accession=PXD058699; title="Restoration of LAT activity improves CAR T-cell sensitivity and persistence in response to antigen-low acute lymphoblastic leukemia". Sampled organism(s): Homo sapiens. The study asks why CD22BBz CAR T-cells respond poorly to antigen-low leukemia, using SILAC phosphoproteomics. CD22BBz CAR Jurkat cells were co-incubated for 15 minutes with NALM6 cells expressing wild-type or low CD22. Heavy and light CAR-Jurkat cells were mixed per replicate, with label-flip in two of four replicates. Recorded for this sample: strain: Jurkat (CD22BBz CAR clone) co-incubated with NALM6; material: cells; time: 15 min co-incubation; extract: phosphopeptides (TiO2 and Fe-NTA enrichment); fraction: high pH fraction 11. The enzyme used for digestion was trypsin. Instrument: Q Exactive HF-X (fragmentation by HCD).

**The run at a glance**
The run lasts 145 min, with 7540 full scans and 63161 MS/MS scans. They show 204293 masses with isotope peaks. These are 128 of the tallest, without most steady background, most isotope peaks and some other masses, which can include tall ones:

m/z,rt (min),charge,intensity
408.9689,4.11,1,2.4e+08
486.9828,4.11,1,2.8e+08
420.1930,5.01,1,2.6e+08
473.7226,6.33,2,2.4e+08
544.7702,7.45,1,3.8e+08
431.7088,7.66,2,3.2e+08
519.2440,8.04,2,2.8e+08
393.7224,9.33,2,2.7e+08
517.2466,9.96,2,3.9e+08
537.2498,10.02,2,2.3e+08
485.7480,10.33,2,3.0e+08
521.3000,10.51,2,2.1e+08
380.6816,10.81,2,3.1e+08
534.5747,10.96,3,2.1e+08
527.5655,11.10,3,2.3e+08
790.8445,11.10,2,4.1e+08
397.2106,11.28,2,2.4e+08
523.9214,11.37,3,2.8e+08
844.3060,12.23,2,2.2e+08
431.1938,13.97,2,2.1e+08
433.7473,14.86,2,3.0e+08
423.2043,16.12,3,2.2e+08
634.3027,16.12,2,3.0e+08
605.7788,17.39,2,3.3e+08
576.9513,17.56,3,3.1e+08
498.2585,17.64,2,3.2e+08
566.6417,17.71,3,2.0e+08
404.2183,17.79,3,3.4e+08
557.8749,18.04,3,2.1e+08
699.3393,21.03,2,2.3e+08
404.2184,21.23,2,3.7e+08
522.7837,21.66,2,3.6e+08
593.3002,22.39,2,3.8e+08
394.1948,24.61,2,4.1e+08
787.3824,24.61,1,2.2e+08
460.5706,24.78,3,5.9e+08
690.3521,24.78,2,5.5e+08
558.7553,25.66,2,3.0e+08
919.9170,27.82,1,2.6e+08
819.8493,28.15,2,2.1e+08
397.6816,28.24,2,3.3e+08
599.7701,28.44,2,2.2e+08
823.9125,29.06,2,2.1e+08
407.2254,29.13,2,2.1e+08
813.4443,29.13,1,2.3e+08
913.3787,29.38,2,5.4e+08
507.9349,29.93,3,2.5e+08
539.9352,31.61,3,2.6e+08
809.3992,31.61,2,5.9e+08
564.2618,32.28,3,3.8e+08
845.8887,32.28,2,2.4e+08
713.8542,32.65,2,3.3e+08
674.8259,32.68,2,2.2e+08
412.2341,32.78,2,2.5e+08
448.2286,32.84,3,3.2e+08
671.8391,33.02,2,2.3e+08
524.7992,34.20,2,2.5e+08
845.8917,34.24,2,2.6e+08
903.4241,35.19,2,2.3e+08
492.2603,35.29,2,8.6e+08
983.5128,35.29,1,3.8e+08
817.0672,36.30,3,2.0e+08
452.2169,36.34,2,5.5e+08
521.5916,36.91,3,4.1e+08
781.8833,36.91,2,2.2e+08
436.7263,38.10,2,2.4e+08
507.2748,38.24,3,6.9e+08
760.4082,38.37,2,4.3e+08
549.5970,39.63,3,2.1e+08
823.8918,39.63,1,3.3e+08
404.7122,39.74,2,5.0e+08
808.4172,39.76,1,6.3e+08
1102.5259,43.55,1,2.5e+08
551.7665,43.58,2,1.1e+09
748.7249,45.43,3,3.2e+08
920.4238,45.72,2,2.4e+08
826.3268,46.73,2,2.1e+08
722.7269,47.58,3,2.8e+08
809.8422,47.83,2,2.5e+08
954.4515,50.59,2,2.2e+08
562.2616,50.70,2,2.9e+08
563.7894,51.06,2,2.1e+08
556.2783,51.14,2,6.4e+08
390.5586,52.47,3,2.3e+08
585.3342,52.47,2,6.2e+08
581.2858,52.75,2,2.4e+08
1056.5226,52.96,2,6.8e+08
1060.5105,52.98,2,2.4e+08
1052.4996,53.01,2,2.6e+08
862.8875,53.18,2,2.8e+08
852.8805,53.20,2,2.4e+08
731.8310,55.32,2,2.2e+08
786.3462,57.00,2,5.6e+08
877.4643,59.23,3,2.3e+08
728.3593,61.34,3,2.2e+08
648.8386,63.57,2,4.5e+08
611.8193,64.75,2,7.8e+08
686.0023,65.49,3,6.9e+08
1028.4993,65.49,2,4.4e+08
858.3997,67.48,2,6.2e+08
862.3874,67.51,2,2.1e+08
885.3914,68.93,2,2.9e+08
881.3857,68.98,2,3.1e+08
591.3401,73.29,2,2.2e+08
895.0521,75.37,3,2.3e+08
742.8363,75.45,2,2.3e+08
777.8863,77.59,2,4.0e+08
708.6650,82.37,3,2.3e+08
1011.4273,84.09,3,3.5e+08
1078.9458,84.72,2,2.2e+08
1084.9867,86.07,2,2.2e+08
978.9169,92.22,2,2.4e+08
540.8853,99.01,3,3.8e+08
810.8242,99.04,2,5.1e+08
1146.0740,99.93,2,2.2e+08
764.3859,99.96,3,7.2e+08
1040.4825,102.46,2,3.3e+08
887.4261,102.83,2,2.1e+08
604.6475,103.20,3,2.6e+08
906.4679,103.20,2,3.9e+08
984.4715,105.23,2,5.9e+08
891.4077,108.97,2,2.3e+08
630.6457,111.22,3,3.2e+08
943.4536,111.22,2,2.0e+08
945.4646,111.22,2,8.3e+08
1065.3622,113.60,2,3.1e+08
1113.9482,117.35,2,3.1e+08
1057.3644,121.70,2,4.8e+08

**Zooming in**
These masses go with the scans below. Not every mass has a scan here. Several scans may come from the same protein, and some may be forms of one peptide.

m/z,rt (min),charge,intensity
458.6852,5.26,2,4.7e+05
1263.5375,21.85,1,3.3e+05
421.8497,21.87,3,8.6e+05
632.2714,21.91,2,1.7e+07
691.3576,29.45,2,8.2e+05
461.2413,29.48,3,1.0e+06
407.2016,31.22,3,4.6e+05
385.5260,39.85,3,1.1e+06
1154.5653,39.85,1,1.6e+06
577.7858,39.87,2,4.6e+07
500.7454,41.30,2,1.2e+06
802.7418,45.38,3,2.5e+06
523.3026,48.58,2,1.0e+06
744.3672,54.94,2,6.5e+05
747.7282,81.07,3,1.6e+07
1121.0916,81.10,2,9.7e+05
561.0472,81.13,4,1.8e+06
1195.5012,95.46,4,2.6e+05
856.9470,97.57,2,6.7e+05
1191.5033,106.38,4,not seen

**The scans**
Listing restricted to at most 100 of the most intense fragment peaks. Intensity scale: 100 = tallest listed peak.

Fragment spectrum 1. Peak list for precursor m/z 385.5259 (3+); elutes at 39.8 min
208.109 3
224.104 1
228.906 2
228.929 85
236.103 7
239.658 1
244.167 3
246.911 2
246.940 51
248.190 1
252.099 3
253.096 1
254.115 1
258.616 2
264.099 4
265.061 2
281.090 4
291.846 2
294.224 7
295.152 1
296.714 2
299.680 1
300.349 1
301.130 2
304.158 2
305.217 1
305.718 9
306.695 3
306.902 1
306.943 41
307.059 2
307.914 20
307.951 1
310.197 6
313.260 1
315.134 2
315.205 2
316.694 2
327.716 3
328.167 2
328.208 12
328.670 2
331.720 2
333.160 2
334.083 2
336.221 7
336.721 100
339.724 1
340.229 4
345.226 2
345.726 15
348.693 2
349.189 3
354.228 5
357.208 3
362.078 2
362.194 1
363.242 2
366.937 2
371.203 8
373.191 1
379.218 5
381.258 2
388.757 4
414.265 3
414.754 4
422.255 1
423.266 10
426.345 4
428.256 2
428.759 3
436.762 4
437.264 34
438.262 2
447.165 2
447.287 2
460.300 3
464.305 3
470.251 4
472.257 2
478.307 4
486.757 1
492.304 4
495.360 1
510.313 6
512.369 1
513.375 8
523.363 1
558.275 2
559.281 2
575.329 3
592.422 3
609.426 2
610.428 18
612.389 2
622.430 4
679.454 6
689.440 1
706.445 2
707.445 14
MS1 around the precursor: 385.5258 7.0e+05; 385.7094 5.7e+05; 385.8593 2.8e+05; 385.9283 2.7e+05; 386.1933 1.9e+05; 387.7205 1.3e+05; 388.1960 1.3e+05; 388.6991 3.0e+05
Top candidate: LS(ph)PS(ph)PSLR(+6)K(+4)
Chance of being right: 90%
From: Zinc finger CCCH domain-containing protein 13 (ZC3H13, Q5T200)
Fragment ions:
610.428  y5
305.718  y5^2
513.375  y4
679.454  y6-H3PO4
281.090  b2
340.229  y6-H3PO4^2
426.345  y3
388.757  y7-H3PO4^2
592.422  y5-H2O
472.257  y8-H3PO4^2
296.714  y5-H2O^2
447.165  b4-H3PO4
313.260  y2
253.096  a2
495.360  y4-H2O

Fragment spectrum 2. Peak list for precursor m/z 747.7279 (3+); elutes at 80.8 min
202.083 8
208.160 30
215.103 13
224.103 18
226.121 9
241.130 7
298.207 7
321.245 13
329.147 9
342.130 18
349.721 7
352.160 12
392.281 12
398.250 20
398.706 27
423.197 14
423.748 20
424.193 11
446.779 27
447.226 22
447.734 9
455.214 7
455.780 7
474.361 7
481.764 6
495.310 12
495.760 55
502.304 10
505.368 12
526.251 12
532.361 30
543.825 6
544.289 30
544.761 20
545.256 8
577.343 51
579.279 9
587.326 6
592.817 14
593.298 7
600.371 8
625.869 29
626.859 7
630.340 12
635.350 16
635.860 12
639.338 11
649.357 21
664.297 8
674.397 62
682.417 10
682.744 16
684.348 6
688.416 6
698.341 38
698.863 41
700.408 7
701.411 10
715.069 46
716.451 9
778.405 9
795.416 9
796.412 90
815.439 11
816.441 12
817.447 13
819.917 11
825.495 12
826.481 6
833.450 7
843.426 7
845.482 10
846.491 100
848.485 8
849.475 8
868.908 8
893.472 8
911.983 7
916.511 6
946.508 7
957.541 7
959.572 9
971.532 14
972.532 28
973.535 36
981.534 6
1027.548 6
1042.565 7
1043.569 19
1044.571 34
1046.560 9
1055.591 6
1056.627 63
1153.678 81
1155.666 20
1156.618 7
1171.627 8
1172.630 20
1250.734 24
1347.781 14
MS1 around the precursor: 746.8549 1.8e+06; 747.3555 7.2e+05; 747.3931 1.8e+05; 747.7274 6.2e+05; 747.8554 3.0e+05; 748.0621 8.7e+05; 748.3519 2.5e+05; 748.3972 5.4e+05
Top candidate: K(+4)GPR(+6)T(ph)PS(ph)PPPPIPEDIALGK(+4)
Chance of being right: 99%
From: Zinc finger CCCH domain-containing protein 13 (ZC3H13, Q5T200)
Fragment ions:
846.491  y8
796.412  b7-H3PO4
1153.678  y11
1056.627  y10
674.397  y13^2
495.760  b9-H3PO4^2
577.343  y11^2
715.069  precursor-H3PO4^3
698.341  b12^2
532.361  b5-H3PO4
544.289  b10-H3PO4^2
208.160  y2
625.869  y12^2
398.706  b7-H3PO4^2
1250.734  y12
649.357  b12-H3PO4^2
423.748  y8^2
342.130  internal-PED
1347.781  y13
592.817  b11-H3PO4^2
321.245  y3
505.368  y5
392.281  y4
630.340  b5
526.251  internal-PEDIA
819.917  b15-H3PO4^2
639.338  internal-PEDIAL
502.304  internal-PPPPI
959.572  y9
868.908  b15^2
893.472  b8-H3PO4
911.983  b17-H3PO4^2
455.214  internal-IPED

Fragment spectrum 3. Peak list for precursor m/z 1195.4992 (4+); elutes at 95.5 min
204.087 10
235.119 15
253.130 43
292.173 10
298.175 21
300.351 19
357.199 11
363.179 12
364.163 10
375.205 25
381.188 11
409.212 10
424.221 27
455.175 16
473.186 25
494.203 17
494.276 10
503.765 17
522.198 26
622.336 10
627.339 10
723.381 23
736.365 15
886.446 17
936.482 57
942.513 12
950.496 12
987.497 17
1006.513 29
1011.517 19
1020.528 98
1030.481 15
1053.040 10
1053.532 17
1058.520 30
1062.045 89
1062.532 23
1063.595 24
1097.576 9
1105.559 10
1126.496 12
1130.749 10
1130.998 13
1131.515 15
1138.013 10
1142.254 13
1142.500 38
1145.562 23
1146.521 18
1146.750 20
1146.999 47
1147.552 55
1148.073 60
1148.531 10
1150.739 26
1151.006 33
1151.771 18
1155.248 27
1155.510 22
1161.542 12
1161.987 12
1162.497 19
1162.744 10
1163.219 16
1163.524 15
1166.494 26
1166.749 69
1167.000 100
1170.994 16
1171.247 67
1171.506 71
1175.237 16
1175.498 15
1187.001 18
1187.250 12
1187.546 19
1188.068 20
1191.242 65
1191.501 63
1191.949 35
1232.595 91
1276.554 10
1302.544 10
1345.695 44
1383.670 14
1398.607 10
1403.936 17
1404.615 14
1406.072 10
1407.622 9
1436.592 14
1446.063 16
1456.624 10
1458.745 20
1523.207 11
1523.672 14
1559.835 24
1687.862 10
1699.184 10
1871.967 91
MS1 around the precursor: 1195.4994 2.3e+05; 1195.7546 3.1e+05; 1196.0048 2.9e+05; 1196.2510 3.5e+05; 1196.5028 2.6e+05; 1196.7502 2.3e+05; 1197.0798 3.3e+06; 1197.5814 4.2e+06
Top candidate: ER(+6)T(ph)PES(ph)EEENVEWETNR(+6)DDSDNGDINYDYVHELSLEM(ox)K(+4)
Chance of being right: 65%
From: Zinc finger CCCH domain-containing protein 13 (ZC3H13, Q5T200), if the peptide is right
Fragment ions:
1171.506  precursor-H3PO4^4 13C2
1171.247  precursor-H3PO4^4 13C
1191.242  precursor-NH3^4
1191.501  precursor-NH3^4 13C
1006.513  y8
375.205  b3-H3PO4
473.186  b3
723.381  y6-NH3
298.175  y2
503.765  y8^2
1403.936  y34^3
1446.063  b23^2
1170.994  precursor-H3PO4^4
455.175  b3-H2O
1131.515  y19^2
1030.481  y17^2
1383.670  y11
409.212  y3-H2O
292.173  b2
627.339  y5

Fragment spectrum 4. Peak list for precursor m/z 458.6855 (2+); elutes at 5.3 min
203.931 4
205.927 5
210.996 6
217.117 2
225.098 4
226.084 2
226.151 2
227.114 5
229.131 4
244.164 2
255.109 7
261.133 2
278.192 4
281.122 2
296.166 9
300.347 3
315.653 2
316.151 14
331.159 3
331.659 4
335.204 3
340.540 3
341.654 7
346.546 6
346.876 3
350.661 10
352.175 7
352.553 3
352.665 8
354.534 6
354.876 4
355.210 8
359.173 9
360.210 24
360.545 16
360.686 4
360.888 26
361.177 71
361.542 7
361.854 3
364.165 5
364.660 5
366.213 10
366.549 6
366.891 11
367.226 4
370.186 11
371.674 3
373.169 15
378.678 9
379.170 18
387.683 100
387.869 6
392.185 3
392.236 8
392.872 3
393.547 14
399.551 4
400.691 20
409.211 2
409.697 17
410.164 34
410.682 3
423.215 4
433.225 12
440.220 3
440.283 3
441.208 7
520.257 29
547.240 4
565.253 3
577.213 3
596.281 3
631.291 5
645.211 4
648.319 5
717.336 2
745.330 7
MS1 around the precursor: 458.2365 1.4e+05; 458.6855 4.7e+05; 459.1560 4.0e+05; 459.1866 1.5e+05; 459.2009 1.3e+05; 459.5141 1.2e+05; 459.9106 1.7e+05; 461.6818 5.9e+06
Top candidate: TS(ph)QSHDR(+6)
Chance of being right: 65%
Runners-up: T(ph)SQSHDR(+6) (5%)
Same sequence; the site is what is uncertain.
From: Zinc finger CCCH domain-containing protein 13 (ZC3H13, Q5T200), if the peptide is right
Fragment ions, taking the likeliest candidate:
520.257  y4
409.697  precursor-H3PO4^2
316.151  y5-NH3^2
433.225  y3
359.173  y6-H3PO4^2
296.166  y2
631.291  y5-NH3
648.319  y5
315.653  y5-H2O^2
717.336  y6-H3PO4

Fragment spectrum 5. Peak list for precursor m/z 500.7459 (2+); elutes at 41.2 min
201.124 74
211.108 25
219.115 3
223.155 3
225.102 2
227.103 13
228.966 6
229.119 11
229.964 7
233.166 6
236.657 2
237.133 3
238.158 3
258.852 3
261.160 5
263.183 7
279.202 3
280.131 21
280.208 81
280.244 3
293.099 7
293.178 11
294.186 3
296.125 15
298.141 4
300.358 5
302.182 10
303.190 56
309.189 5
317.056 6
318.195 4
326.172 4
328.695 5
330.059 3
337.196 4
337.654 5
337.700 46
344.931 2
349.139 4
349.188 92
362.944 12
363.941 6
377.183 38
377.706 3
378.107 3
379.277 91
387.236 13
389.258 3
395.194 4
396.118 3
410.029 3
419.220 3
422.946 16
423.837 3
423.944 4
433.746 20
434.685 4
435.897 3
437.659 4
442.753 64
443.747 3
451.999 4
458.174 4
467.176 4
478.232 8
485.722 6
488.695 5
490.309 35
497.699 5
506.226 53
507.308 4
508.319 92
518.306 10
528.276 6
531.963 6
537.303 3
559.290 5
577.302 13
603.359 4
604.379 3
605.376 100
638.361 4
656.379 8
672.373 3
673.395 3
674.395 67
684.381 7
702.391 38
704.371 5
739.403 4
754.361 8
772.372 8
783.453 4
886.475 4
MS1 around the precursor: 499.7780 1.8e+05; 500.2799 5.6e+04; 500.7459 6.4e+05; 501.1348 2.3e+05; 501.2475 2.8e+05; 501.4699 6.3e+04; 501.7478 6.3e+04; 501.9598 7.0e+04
Top candidate: EVS(ph)PEVVR(+6)
Chance of being right: 99%
From: Zinc finger CCCH domain-containing protein 13 (ZC3H13, Q5T200)
Fragment ions:
605.376  y5
508.319  y4
379.277  y3
280.208  y2
201.124  a2
674.395  y6-H3PO4
303.190  y5^2
337.700  y6-H3PO4^2
490.309  y4-H2O
211.108  b2-H2O
387.236  y7-H3PO4^2
227.103  internal-PE
229.119  b2
772.372  y6
754.361  y6-H2O
263.183  y2-NH3
395.194  b4-H3PO4
326.172  internal-PEV
298.141  b3-H3PO4
294.186  y5-H2O^2
378.107  b3-H2O
396.118  b3

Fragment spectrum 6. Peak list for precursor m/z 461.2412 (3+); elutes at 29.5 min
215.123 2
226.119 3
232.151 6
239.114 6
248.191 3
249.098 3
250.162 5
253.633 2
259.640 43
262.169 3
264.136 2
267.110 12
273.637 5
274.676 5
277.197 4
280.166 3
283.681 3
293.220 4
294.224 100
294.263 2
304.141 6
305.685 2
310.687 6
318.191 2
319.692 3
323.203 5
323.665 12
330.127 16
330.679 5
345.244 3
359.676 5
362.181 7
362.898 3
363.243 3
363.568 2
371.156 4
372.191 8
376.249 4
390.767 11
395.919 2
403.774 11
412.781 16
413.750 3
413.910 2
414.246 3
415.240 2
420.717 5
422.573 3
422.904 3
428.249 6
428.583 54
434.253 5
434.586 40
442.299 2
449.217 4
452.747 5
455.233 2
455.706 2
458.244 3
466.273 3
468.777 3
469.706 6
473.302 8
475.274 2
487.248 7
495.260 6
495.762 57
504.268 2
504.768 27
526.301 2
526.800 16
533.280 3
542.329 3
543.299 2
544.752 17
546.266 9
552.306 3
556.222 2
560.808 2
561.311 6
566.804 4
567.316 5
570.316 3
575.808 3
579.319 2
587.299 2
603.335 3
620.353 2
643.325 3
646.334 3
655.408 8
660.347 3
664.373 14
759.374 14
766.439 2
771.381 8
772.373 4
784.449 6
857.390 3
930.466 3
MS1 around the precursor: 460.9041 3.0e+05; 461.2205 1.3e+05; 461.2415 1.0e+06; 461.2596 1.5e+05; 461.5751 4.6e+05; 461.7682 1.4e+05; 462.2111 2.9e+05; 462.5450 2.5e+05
Top candidate: R(+6)S(ph)PER(+6)PTGDLR(+6)
Chance of being right: 99%
From: Zinc finger CCCH domain-containing protein 13 (ZC3H13, Q5T200)
Fragment ions:
294.224  y2
495.762  b9-H3PO4^2
428.583  precursor-H3PO4^3
544.752  b9^2
330.127  b2
526.800  y9^2
664.373  y6
232.151  b2-H3PO4
310.687  b5-H3PO4^2
561.311  y10-H3PO4^2
567.316  y5
359.676  b5^2
277.197  y2-NH3
371.156  internal-PTGD
413.750  y7^2
466.273  y4
552.306  b10-H3PO4^2
458.244  b4-H3PO4
556.222  b4
455.233  precursor-H2O^3

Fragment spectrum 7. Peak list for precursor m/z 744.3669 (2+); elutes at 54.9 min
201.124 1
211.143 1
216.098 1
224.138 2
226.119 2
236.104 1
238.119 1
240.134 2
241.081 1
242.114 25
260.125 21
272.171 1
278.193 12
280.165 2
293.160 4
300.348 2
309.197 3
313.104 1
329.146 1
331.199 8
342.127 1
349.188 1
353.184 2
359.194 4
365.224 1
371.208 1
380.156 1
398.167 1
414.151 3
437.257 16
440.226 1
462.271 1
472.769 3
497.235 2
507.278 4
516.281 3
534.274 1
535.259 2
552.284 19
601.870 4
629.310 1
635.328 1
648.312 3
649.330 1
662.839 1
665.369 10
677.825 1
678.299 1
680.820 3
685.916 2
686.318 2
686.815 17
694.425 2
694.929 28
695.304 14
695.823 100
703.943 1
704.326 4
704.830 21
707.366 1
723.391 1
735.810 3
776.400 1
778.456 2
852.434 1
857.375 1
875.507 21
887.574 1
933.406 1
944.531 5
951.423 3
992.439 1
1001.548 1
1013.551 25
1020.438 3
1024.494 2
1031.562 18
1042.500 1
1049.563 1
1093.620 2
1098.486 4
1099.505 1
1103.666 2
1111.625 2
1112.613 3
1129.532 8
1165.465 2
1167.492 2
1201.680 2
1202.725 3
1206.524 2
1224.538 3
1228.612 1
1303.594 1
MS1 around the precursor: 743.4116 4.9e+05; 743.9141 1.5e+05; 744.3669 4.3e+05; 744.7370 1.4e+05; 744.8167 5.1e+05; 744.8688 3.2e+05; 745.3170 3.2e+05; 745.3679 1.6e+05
Top candidate: TSAVSS(ph)PLLDQQR(+6)
Chance of being right: 99%
From: Zinc finger CCCH domain-containing protein 13 (ZC3H13, Q5T200)
Fragment ions:
242.114  b3-H2O
875.507  y7
260.125  b3
552.284  y4
1031.562  y9-H3PO4
437.257  y3
665.369  y5
1129.532  y9
331.199  a4
944.531  y8-H3PO4
359.194  b4
472.769  y8-H3PO4^2
309.197  y2
516.281  y9-H3PO4^2
535.259  y4-NH3
1024.494  y8-H2O
778.456  y6
1201.680  y11-H3PO4
1042.500  y8
534.274  y4-H2O
1228.612  y10

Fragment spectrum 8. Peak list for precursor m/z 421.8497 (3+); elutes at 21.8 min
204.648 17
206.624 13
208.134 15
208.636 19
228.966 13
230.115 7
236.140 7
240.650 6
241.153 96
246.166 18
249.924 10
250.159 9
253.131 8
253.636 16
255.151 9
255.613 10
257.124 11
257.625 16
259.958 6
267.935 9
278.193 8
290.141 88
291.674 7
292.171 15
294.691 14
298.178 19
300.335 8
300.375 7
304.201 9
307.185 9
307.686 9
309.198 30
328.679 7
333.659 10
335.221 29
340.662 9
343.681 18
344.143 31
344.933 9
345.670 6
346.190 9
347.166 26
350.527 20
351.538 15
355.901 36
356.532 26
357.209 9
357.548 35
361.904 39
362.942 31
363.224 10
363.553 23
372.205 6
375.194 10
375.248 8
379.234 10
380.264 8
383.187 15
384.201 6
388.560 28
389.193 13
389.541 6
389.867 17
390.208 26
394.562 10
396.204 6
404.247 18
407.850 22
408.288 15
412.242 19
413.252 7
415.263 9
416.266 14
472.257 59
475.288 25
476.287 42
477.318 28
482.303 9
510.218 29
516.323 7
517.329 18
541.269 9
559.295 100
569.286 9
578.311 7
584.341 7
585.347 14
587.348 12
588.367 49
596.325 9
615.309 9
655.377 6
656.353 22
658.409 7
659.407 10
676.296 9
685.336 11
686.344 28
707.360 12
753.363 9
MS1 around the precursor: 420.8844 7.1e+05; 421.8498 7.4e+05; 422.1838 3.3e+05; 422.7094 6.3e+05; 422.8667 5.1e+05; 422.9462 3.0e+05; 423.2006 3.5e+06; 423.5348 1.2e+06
Top candidate: R(+6)T(ph)PS(ph)PSYQR(+6)
Chance of being right: 99%
From: Zinc finger CCCH domain-containing protein 13 (ZC3H13, Q5T200)
Fragment ions:
559.295  y4
472.257  y3
344.143  b2
309.198  y2
510.218  b4-H3PO4
656.353  y5
246.166  b2-H3PO4
292.171  y2-NH3
389.193  precursor-H3PO4^3
255.613  b4-H3PO4^2
328.679  y5^2

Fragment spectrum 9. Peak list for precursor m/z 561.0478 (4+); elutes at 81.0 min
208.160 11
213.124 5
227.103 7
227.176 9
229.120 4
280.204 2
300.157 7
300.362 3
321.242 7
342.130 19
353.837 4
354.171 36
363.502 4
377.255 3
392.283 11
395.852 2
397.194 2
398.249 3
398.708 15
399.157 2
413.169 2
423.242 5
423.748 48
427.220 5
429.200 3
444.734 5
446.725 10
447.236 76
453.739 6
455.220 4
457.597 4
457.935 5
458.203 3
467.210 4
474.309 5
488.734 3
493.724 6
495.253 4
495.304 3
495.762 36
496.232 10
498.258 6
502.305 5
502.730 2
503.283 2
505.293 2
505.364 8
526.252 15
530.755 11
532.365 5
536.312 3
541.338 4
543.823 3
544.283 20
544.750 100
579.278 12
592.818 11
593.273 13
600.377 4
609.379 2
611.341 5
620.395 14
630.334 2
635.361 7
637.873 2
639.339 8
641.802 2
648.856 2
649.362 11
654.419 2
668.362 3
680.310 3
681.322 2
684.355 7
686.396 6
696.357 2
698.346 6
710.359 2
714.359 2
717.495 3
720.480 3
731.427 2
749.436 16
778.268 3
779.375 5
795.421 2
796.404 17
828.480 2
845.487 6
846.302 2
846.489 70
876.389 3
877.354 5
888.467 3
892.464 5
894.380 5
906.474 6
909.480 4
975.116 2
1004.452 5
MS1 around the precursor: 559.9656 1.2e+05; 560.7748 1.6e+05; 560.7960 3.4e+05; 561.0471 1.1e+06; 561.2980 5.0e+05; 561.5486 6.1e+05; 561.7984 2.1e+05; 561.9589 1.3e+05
The same neutral mass as scan 2, in a different charge state and at about the same time. Shared peaks include that scan's b5, b12^2, y2, y3, y4, y5, y8 and y8^2.
Top candidate: K(+4)GPR(+6)T(ph)PS(ph)PPPPIPEDIALGK(+4)
Chance of being right: 99%
From: Zinc finger CCCH domain-containing protein 13 (ZC3H13, Q5T200)
Fragment ions:
544.750  b9^2
447.236  b8-H3PO4^2
846.489  y8
423.748  y8^2
495.762  b9-H3PO4^2
544.283  b10-H3PO4^2
342.130  internal-PED
796.404  b7-H3PO4
749.436  y7
398.708  b7-H3PO4^2
526.252  internal-PEDIA
620.395  y6
593.273  b10^2
649.362  b12-H3PO4^2
392.283  y4
592.818  b11-H3PO4^2
208.160  y2
496.232  b8^2
505.364  y5
639.339  internal-PEDIAL
227.103  internal-PE
321.242  y3
300.157  internal-DIA
698.346  b12^2
498.258  b13^3
894.380  b7
877.354  b7-NH3
532.365  b5-H3PO4
502.305  internal-PPPPI
363.502  b9^3
229.120  internal-DI
876.389  b7-H2O
429.200  internal-EDIA
630.334  b5
641.802  b11^2
828.480  y8-H2O
710.359  b6-NH3
731.427  y7-H2O
395.852  b10^3

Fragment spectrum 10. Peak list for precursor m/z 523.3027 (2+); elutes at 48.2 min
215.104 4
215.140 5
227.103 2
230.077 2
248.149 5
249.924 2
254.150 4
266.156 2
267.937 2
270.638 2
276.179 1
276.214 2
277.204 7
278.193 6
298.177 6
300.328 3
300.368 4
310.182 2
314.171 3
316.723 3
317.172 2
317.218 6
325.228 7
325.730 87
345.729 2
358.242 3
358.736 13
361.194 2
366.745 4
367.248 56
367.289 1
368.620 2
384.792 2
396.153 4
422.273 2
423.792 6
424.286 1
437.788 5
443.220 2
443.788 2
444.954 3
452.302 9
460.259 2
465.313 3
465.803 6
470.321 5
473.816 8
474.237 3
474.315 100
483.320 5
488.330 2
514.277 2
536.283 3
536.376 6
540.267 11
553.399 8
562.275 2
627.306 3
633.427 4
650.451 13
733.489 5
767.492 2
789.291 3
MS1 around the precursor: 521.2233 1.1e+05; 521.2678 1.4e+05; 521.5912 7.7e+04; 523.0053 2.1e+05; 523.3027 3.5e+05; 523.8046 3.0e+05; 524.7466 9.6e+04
Top candidate: TLT(ph)PPLR(+6)R(+6)
Chance of being right: 99%
From: Zinc finger CCCH domain-containing protein 13 (ZC3H13, Q5T200)
Fragment ions:
474.315  precursor-H3PO4^2
325.730  y5^2
367.248  y6-H3PO4^2
650.451  y5
553.399  y4
277.204  y4^2
298.177  b3-H3PO4
423.792  y7-H3PO4^2
536.376  y4-NH3
317.218  y5-NH3^2
215.140  b2
733.489  y6-H3PO4
470.321  internal-PPLR(+6)
633.427  y5-NH3
396.153  b3
767.492  b7-H3PO4
276.214  internal-LR(+6)

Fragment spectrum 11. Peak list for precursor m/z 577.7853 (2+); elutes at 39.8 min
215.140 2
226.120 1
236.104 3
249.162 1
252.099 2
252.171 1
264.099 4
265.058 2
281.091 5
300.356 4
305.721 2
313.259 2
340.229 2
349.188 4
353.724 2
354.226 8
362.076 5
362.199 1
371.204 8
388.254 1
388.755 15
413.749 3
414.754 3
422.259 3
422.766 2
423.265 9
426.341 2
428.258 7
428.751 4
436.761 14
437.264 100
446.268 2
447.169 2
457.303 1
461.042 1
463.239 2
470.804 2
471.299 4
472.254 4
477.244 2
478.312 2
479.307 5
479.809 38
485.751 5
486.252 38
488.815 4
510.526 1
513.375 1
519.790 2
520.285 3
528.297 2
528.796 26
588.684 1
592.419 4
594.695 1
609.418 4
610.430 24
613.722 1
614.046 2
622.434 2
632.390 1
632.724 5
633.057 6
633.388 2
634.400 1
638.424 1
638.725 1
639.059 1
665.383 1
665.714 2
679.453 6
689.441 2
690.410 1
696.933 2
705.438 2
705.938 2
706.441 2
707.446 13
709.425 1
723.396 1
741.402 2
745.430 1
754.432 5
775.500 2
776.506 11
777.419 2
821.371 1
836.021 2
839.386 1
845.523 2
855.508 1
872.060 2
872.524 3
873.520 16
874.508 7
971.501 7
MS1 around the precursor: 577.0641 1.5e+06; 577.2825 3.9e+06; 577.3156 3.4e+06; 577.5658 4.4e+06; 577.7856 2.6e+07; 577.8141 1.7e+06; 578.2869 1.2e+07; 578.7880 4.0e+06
The same neutral mass as scan 1, at another charge and at about the same time. Recurring here: that scan's b2, y2, y3, y4, y5 and y5^2.
Top candidate: LS(ph)PS(ph)PSLR(+6)K(+4)
Chance of being right: 99%
From: Zinc finger CCCH domain-containing protein 13 (ZC3H13, Q5T200)
Fragment ions:
528.796  precursor-H3PO4^2
610.430  y5
388.755  y7-H3PO4^2
776.506  y7-H3PO4
679.453  y6-H3PO4
281.091  b2
472.254  y8-H3PO4^2
592.419  y5-H2O
305.721  y5^2
447.169  b4-H3PO4
340.229  y6-H3PO4^2
313.259  y2
777.419  y6
426.341  y3
513.375  y4

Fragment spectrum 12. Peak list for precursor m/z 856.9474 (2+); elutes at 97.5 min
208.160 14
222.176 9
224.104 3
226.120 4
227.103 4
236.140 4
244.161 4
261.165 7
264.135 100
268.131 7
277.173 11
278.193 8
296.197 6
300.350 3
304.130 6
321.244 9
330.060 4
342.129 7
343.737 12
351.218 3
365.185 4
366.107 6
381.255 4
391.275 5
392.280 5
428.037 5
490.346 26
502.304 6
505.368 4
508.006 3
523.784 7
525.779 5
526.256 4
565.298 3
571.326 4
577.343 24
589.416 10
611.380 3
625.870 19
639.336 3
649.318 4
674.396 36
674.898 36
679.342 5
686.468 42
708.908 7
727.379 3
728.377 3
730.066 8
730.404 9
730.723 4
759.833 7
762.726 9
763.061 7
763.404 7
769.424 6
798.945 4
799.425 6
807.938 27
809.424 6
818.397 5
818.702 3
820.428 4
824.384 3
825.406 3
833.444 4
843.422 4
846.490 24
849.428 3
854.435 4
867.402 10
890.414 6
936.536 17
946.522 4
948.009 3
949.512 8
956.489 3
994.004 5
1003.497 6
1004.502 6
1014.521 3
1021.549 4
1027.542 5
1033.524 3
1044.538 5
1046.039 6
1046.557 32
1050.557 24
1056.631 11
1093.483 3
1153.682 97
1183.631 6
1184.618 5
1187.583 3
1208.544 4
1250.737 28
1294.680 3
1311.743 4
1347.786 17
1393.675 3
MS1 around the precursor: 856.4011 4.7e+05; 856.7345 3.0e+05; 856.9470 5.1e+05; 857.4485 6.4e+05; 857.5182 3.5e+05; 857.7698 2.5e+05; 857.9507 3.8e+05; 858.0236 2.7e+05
Top candidate: T(ph)PSPPPPIPEDIALGK(+4)
Chance of being right: 50%
Runners-up: TPS(ph)PPPPIPEDIALGK(+4) (50%)
Same sequence; the site is what is uncertain.
From: Zinc finger CCCH domain-containing protein 13 (ZC3H13, Q5T200)
Fragment ions, taking the likeliest candidate:
1153.682  y11
674.898  y13^2 13C
674.396  y13^2
1250.737  y12
846.490  y8
577.343  y11^2
625.870  y12^2
1347.786  y13
208.160  y2
1056.631  y10
867.402  b8
321.244  y3
268.131  b3-H3PO4
342.129  internal-PED
708.908  y14-H2O^2
366.107  b3
769.424  b8-H3PO4
502.304  internal-PPPPI
392.280  y4
365.185  b4-H3PO4
505.368  y5
649.318  internal-PPIPED
526.256  internal-PEDIA
639.336  internal-PEDIAL
1294.680  b13-H3PO4

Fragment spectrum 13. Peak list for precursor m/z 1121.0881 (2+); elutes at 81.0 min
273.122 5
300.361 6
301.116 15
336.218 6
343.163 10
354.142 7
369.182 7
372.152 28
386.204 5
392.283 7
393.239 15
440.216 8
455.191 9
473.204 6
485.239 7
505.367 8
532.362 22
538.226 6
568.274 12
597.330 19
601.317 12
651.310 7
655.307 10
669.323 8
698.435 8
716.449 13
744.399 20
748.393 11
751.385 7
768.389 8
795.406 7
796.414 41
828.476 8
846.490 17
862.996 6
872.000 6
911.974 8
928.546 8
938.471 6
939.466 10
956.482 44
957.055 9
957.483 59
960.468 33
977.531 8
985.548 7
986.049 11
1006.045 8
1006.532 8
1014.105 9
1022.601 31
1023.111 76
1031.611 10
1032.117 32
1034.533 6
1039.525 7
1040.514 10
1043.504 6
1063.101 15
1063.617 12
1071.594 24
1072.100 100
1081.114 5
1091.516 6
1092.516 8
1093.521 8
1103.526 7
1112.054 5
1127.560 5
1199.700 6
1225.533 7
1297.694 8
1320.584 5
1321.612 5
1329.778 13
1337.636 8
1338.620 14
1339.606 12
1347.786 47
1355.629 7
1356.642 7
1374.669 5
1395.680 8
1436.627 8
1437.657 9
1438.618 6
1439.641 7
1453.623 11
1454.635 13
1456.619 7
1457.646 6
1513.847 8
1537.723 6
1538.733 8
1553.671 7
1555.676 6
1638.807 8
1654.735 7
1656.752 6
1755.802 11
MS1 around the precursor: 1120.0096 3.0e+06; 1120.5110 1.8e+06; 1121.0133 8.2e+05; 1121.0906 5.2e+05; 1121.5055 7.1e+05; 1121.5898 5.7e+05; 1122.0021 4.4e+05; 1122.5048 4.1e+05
The same neutral mass as scan 2, at another charge and at about the same time. The peaks in common include that scan's y4, y5, y8 and y13.
Top candidate: K(+4)GPR(+6)T(ph)PS(ph)PPPPIPEDIALGK(+4)
Chance of being right: 90%
From: Zinc finger CCCH domain-containing protein 13 (ZC3H13, Q5T200)
Fragment ions:
1072.100  precursor-H3PO4^2
1347.786  y13
796.414  b7-H3PO4
532.362  b5-H3PO4
846.490  y8
1329.778  y13-H2O
505.367  y5
911.974  b17-H3PO4^2
828.476  y8-H2O
1395.680  b12
1006.045  y19-H3PO4^2
977.531  y18-H3PO4^2
392.283  y4

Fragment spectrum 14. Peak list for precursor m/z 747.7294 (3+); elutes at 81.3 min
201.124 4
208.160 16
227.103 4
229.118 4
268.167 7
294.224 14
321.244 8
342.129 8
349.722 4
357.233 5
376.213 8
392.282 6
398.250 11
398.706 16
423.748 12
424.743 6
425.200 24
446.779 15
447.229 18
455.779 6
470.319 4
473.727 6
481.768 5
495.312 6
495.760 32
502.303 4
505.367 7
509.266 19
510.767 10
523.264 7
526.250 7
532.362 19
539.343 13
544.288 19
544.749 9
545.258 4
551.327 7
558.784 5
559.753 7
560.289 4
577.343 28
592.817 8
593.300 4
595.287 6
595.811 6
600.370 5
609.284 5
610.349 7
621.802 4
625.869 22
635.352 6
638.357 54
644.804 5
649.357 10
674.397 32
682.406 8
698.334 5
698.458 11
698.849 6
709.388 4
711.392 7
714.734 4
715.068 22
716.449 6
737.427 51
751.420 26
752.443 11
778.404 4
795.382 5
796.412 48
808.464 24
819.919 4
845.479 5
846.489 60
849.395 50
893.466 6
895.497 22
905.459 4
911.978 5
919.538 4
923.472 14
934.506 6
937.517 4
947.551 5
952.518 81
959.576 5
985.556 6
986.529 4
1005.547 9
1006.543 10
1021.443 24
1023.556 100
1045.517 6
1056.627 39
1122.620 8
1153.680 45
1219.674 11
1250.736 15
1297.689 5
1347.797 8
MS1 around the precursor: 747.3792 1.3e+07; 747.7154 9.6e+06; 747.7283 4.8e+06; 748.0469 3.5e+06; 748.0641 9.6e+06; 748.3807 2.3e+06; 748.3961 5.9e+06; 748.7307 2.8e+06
Same neutral mass as scan 9, in a different charge state and at about the same time. Recurring here: that scan's b9^2, y2, y3, y4, y5, y8 and y8^2.
Top candidate: K(+4)GPR(+6)T(ph)PS(ph)PPPPIPEDIALGK(+4)
Chance of being right: 99%
From: Zinc finger CCCH domain-containing protein 13 (ZC3H13, Q5T200)
Fragment ions:
846.489  y8
796.412  b7-H3PO4
1153.680  y11
1056.627  y10
674.397  y13^2
495.760  b9-H3PO4^2
577.343  y11^2
625.869  y12^2
715.068  precursor-H3PO4^3
544.288  b10-H3PO4^2
532.362  b5-H3PO4
398.706  b7-H3PO4^2
208.160  y2
1250.736  y12
423.748  y8^2
649.357  b12-H3PO4^2
544.749  b9^2
342.129  internal-PED
1347.797  y13
592.817  b11-H3PO4^2
321.244  y3
526.250  internal-PEDIA
505.367  y5
392.282  y4
893.466  b8-H3PO4
911.978  b17-H3PO4^2
959.576  y9
819.919  b15-H3PO4^2
709.388  b6-H2O
502.303  internal-PPPPI

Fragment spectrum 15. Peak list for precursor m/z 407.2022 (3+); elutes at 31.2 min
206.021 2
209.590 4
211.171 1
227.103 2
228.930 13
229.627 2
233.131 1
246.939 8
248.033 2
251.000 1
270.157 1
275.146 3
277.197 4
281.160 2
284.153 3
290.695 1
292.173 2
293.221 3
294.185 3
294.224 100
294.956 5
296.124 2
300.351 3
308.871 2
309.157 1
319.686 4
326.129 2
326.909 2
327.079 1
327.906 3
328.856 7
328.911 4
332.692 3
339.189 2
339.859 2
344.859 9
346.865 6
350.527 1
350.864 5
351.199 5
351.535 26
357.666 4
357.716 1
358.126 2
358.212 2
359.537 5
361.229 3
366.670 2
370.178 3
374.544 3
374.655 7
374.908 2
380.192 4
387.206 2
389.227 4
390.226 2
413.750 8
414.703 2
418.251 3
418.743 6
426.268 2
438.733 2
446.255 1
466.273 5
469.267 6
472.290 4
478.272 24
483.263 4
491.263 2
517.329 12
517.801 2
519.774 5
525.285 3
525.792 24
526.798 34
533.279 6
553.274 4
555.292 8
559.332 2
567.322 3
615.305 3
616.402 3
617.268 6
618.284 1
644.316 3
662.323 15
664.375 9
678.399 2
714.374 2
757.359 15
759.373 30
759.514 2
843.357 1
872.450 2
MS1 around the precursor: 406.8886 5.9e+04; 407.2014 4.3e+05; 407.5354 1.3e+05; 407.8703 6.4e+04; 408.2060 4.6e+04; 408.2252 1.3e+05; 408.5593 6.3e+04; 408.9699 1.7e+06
Relative to scan 6, the neutral mass is about 162.12 Da lighter. The peaks in common include that scan's y2, y4, y5, y6, y7^2 and y9^2.
Top candidate: S(ph)PER(+6)PTGDLR(+6)
Chance of being right: 99%
From: Zinc finger CCCH domain-containing protein 13 (ZC3H13, Q5T200)
Fragment ions:
294.224  y2
526.798  y9^2
351.535  y9^3
478.272  y8^2
664.375  y6
413.750  y7^2
555.292  b5-H3PO4
469.267  y8-H2O^2
466.273  y4
277.197  y2-NH3
389.227  internal-PER(+6)
361.229  internal-R(+6)PT
374.544  precursor-H3PO4^3
567.322  y5
418.251  internal-R(+6)PTG
332.692  y6^2
296.124  b3-H3PO4
229.627  b4-H3PO4^2
414.703  b8-H3PO4^2

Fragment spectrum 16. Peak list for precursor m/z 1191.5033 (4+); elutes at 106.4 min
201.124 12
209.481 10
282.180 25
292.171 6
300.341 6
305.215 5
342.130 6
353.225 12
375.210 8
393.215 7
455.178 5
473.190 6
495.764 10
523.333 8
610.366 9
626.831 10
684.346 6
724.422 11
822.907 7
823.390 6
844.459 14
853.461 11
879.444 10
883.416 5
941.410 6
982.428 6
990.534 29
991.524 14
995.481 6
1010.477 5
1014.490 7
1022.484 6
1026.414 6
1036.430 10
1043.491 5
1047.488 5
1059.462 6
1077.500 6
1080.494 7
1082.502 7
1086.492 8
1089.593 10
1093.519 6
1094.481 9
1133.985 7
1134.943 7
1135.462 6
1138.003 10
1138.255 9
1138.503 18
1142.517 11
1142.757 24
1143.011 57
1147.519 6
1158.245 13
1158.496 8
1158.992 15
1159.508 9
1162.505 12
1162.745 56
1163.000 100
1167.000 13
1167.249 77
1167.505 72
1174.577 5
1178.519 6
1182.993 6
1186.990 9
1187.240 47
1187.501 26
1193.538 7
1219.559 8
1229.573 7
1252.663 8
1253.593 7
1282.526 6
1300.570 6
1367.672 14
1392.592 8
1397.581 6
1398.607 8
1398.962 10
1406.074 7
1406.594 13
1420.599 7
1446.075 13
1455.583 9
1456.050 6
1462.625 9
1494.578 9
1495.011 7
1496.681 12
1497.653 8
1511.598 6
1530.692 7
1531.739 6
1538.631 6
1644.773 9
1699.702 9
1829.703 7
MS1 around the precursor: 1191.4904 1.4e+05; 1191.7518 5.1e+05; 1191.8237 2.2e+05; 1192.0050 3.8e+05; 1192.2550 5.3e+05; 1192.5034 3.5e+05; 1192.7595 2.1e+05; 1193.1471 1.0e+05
Top candidate: ER(+6)T(ph)PES(ph)EEENVEWETNR(+6)DDSDNGDINYDYVHELSLEMK(+4)
Chance of being right: 65%
Runners-up: ER(+6)T(ph)PESEEENVEWETNR(+6)DDS(ph)DNGDINYDYVHELSLEMK(+4) (15%); ER(+6)T(ph)PESEEENVEWET(ph)NR(+6)DDSDNGDINYDYVHELSLEMK(+4) (5%)
Same sequence; the site is what is uncertain.
From: Zinc finger CCCH domain-containing protein 13 (ZC3H13, Q5T200)
Fragment ions, taking the likeliest candidate:
1187.240  precursor-NH3^4
990.534  y8
282.180  y2
1367.672  y11
1167.000  precursor-H3PO4^4
724.422  y6
853.461  y7
1089.593  y9
879.444  y14^2
626.831  y10^2
495.764  y8^2
1186.990  precursor-H2O^4
1494.578  b36^3
1644.773  y13
1398.607  y34^3
375.210  b3-H3PO4
1252.663  y10
1495.011  b24-NH3^2
393.215  y3-H2O
822.907  y13^2
1022.484  y17^2
1135.462  b17-H2O^2
292.171  b2
684.346  y11^2
473.190  b3
455.178  b3-H2O

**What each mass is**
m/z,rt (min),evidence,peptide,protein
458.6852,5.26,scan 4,TS(ph)QSHDR(+6) (uncertain),"ZC3H13, if the peptide is right"
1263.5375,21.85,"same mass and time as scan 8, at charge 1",R(+6)T(ph)PS(ph)PSYQR(+6),ZC3H13
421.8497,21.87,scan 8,R(+6)T(ph)PS(ph)PSYQR(+6),ZC3H13
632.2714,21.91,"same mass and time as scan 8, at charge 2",R(+6)T(ph)PS(ph)PSYQR(+6),ZC3H13
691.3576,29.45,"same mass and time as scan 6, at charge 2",R(+6)S(ph)PER(+6)PTGDLR(+6),ZC3H13
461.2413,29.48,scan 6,R(+6)S(ph)PER(+6)PTGDLR(+6),ZC3H13
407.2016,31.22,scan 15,S(ph)PER(+6)PTGDLR(+6),ZC3H13
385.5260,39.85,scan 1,LS(ph)PS(ph)PSLR(+6)K(+4),ZC3H13
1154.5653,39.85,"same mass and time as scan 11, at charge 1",LS(ph)PS(ph)PSLR(+6)K(+4),ZC3H13
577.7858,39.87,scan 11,LS(ph)PS(ph)PSLR(+6)K(+4),ZC3H13
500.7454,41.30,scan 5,EVS(ph)PEVVR(+6),ZC3H13
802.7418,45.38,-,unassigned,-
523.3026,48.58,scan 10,TLT(ph)PPLR(+6)R(+6),ZC3H13
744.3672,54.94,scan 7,TSAVSS(ph)PLLDQQR(+6),ZC3H13
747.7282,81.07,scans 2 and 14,K(+4)GPR(+6)T(ph)PS(ph)PPPPIPEDIALGK(+4),ZC3H13
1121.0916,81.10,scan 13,K(+4)GPR(+6)T(ph)PS(ph)PPPPIPEDIALGK(+4),ZC3H13
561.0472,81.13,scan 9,K(+4)GPR(+6)T(ph)PS(ph)PPPPIPEDIALGK(+4),ZC3H13
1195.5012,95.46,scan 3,ER(+6)T(ph)PES(ph)EEENVEWETNR(+6)DDSDNGDINYDYVHELSLEM(ox)K(+4) (uncertain),"ZC3H13, if the peptide is right"
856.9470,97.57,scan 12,T(ph)PSPPPPIPEDIALGK(+4) (site uncertain),ZC3H13
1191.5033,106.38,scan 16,ER(+6)T(ph)PES(ph)EEENVEWETNR(+6)DDSDNGDINYDYVHELSLEMK(+4) (site uncertain),ZC3H13

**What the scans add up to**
- Scans 1, 2, 5, 6, 7, 8, 9, 10, 11, 12, 13, 14, 15 and 16: 10 peptides of Zinc finger CCCH domain-containing protein 13 (ZC3H13, Q5T200). These scans cover residues 76-86, 132-169, 196-203, 206-214, 237-249, 259-278 and 353-369 of its 1668 residues. Scans 3 and 4 may belong here too.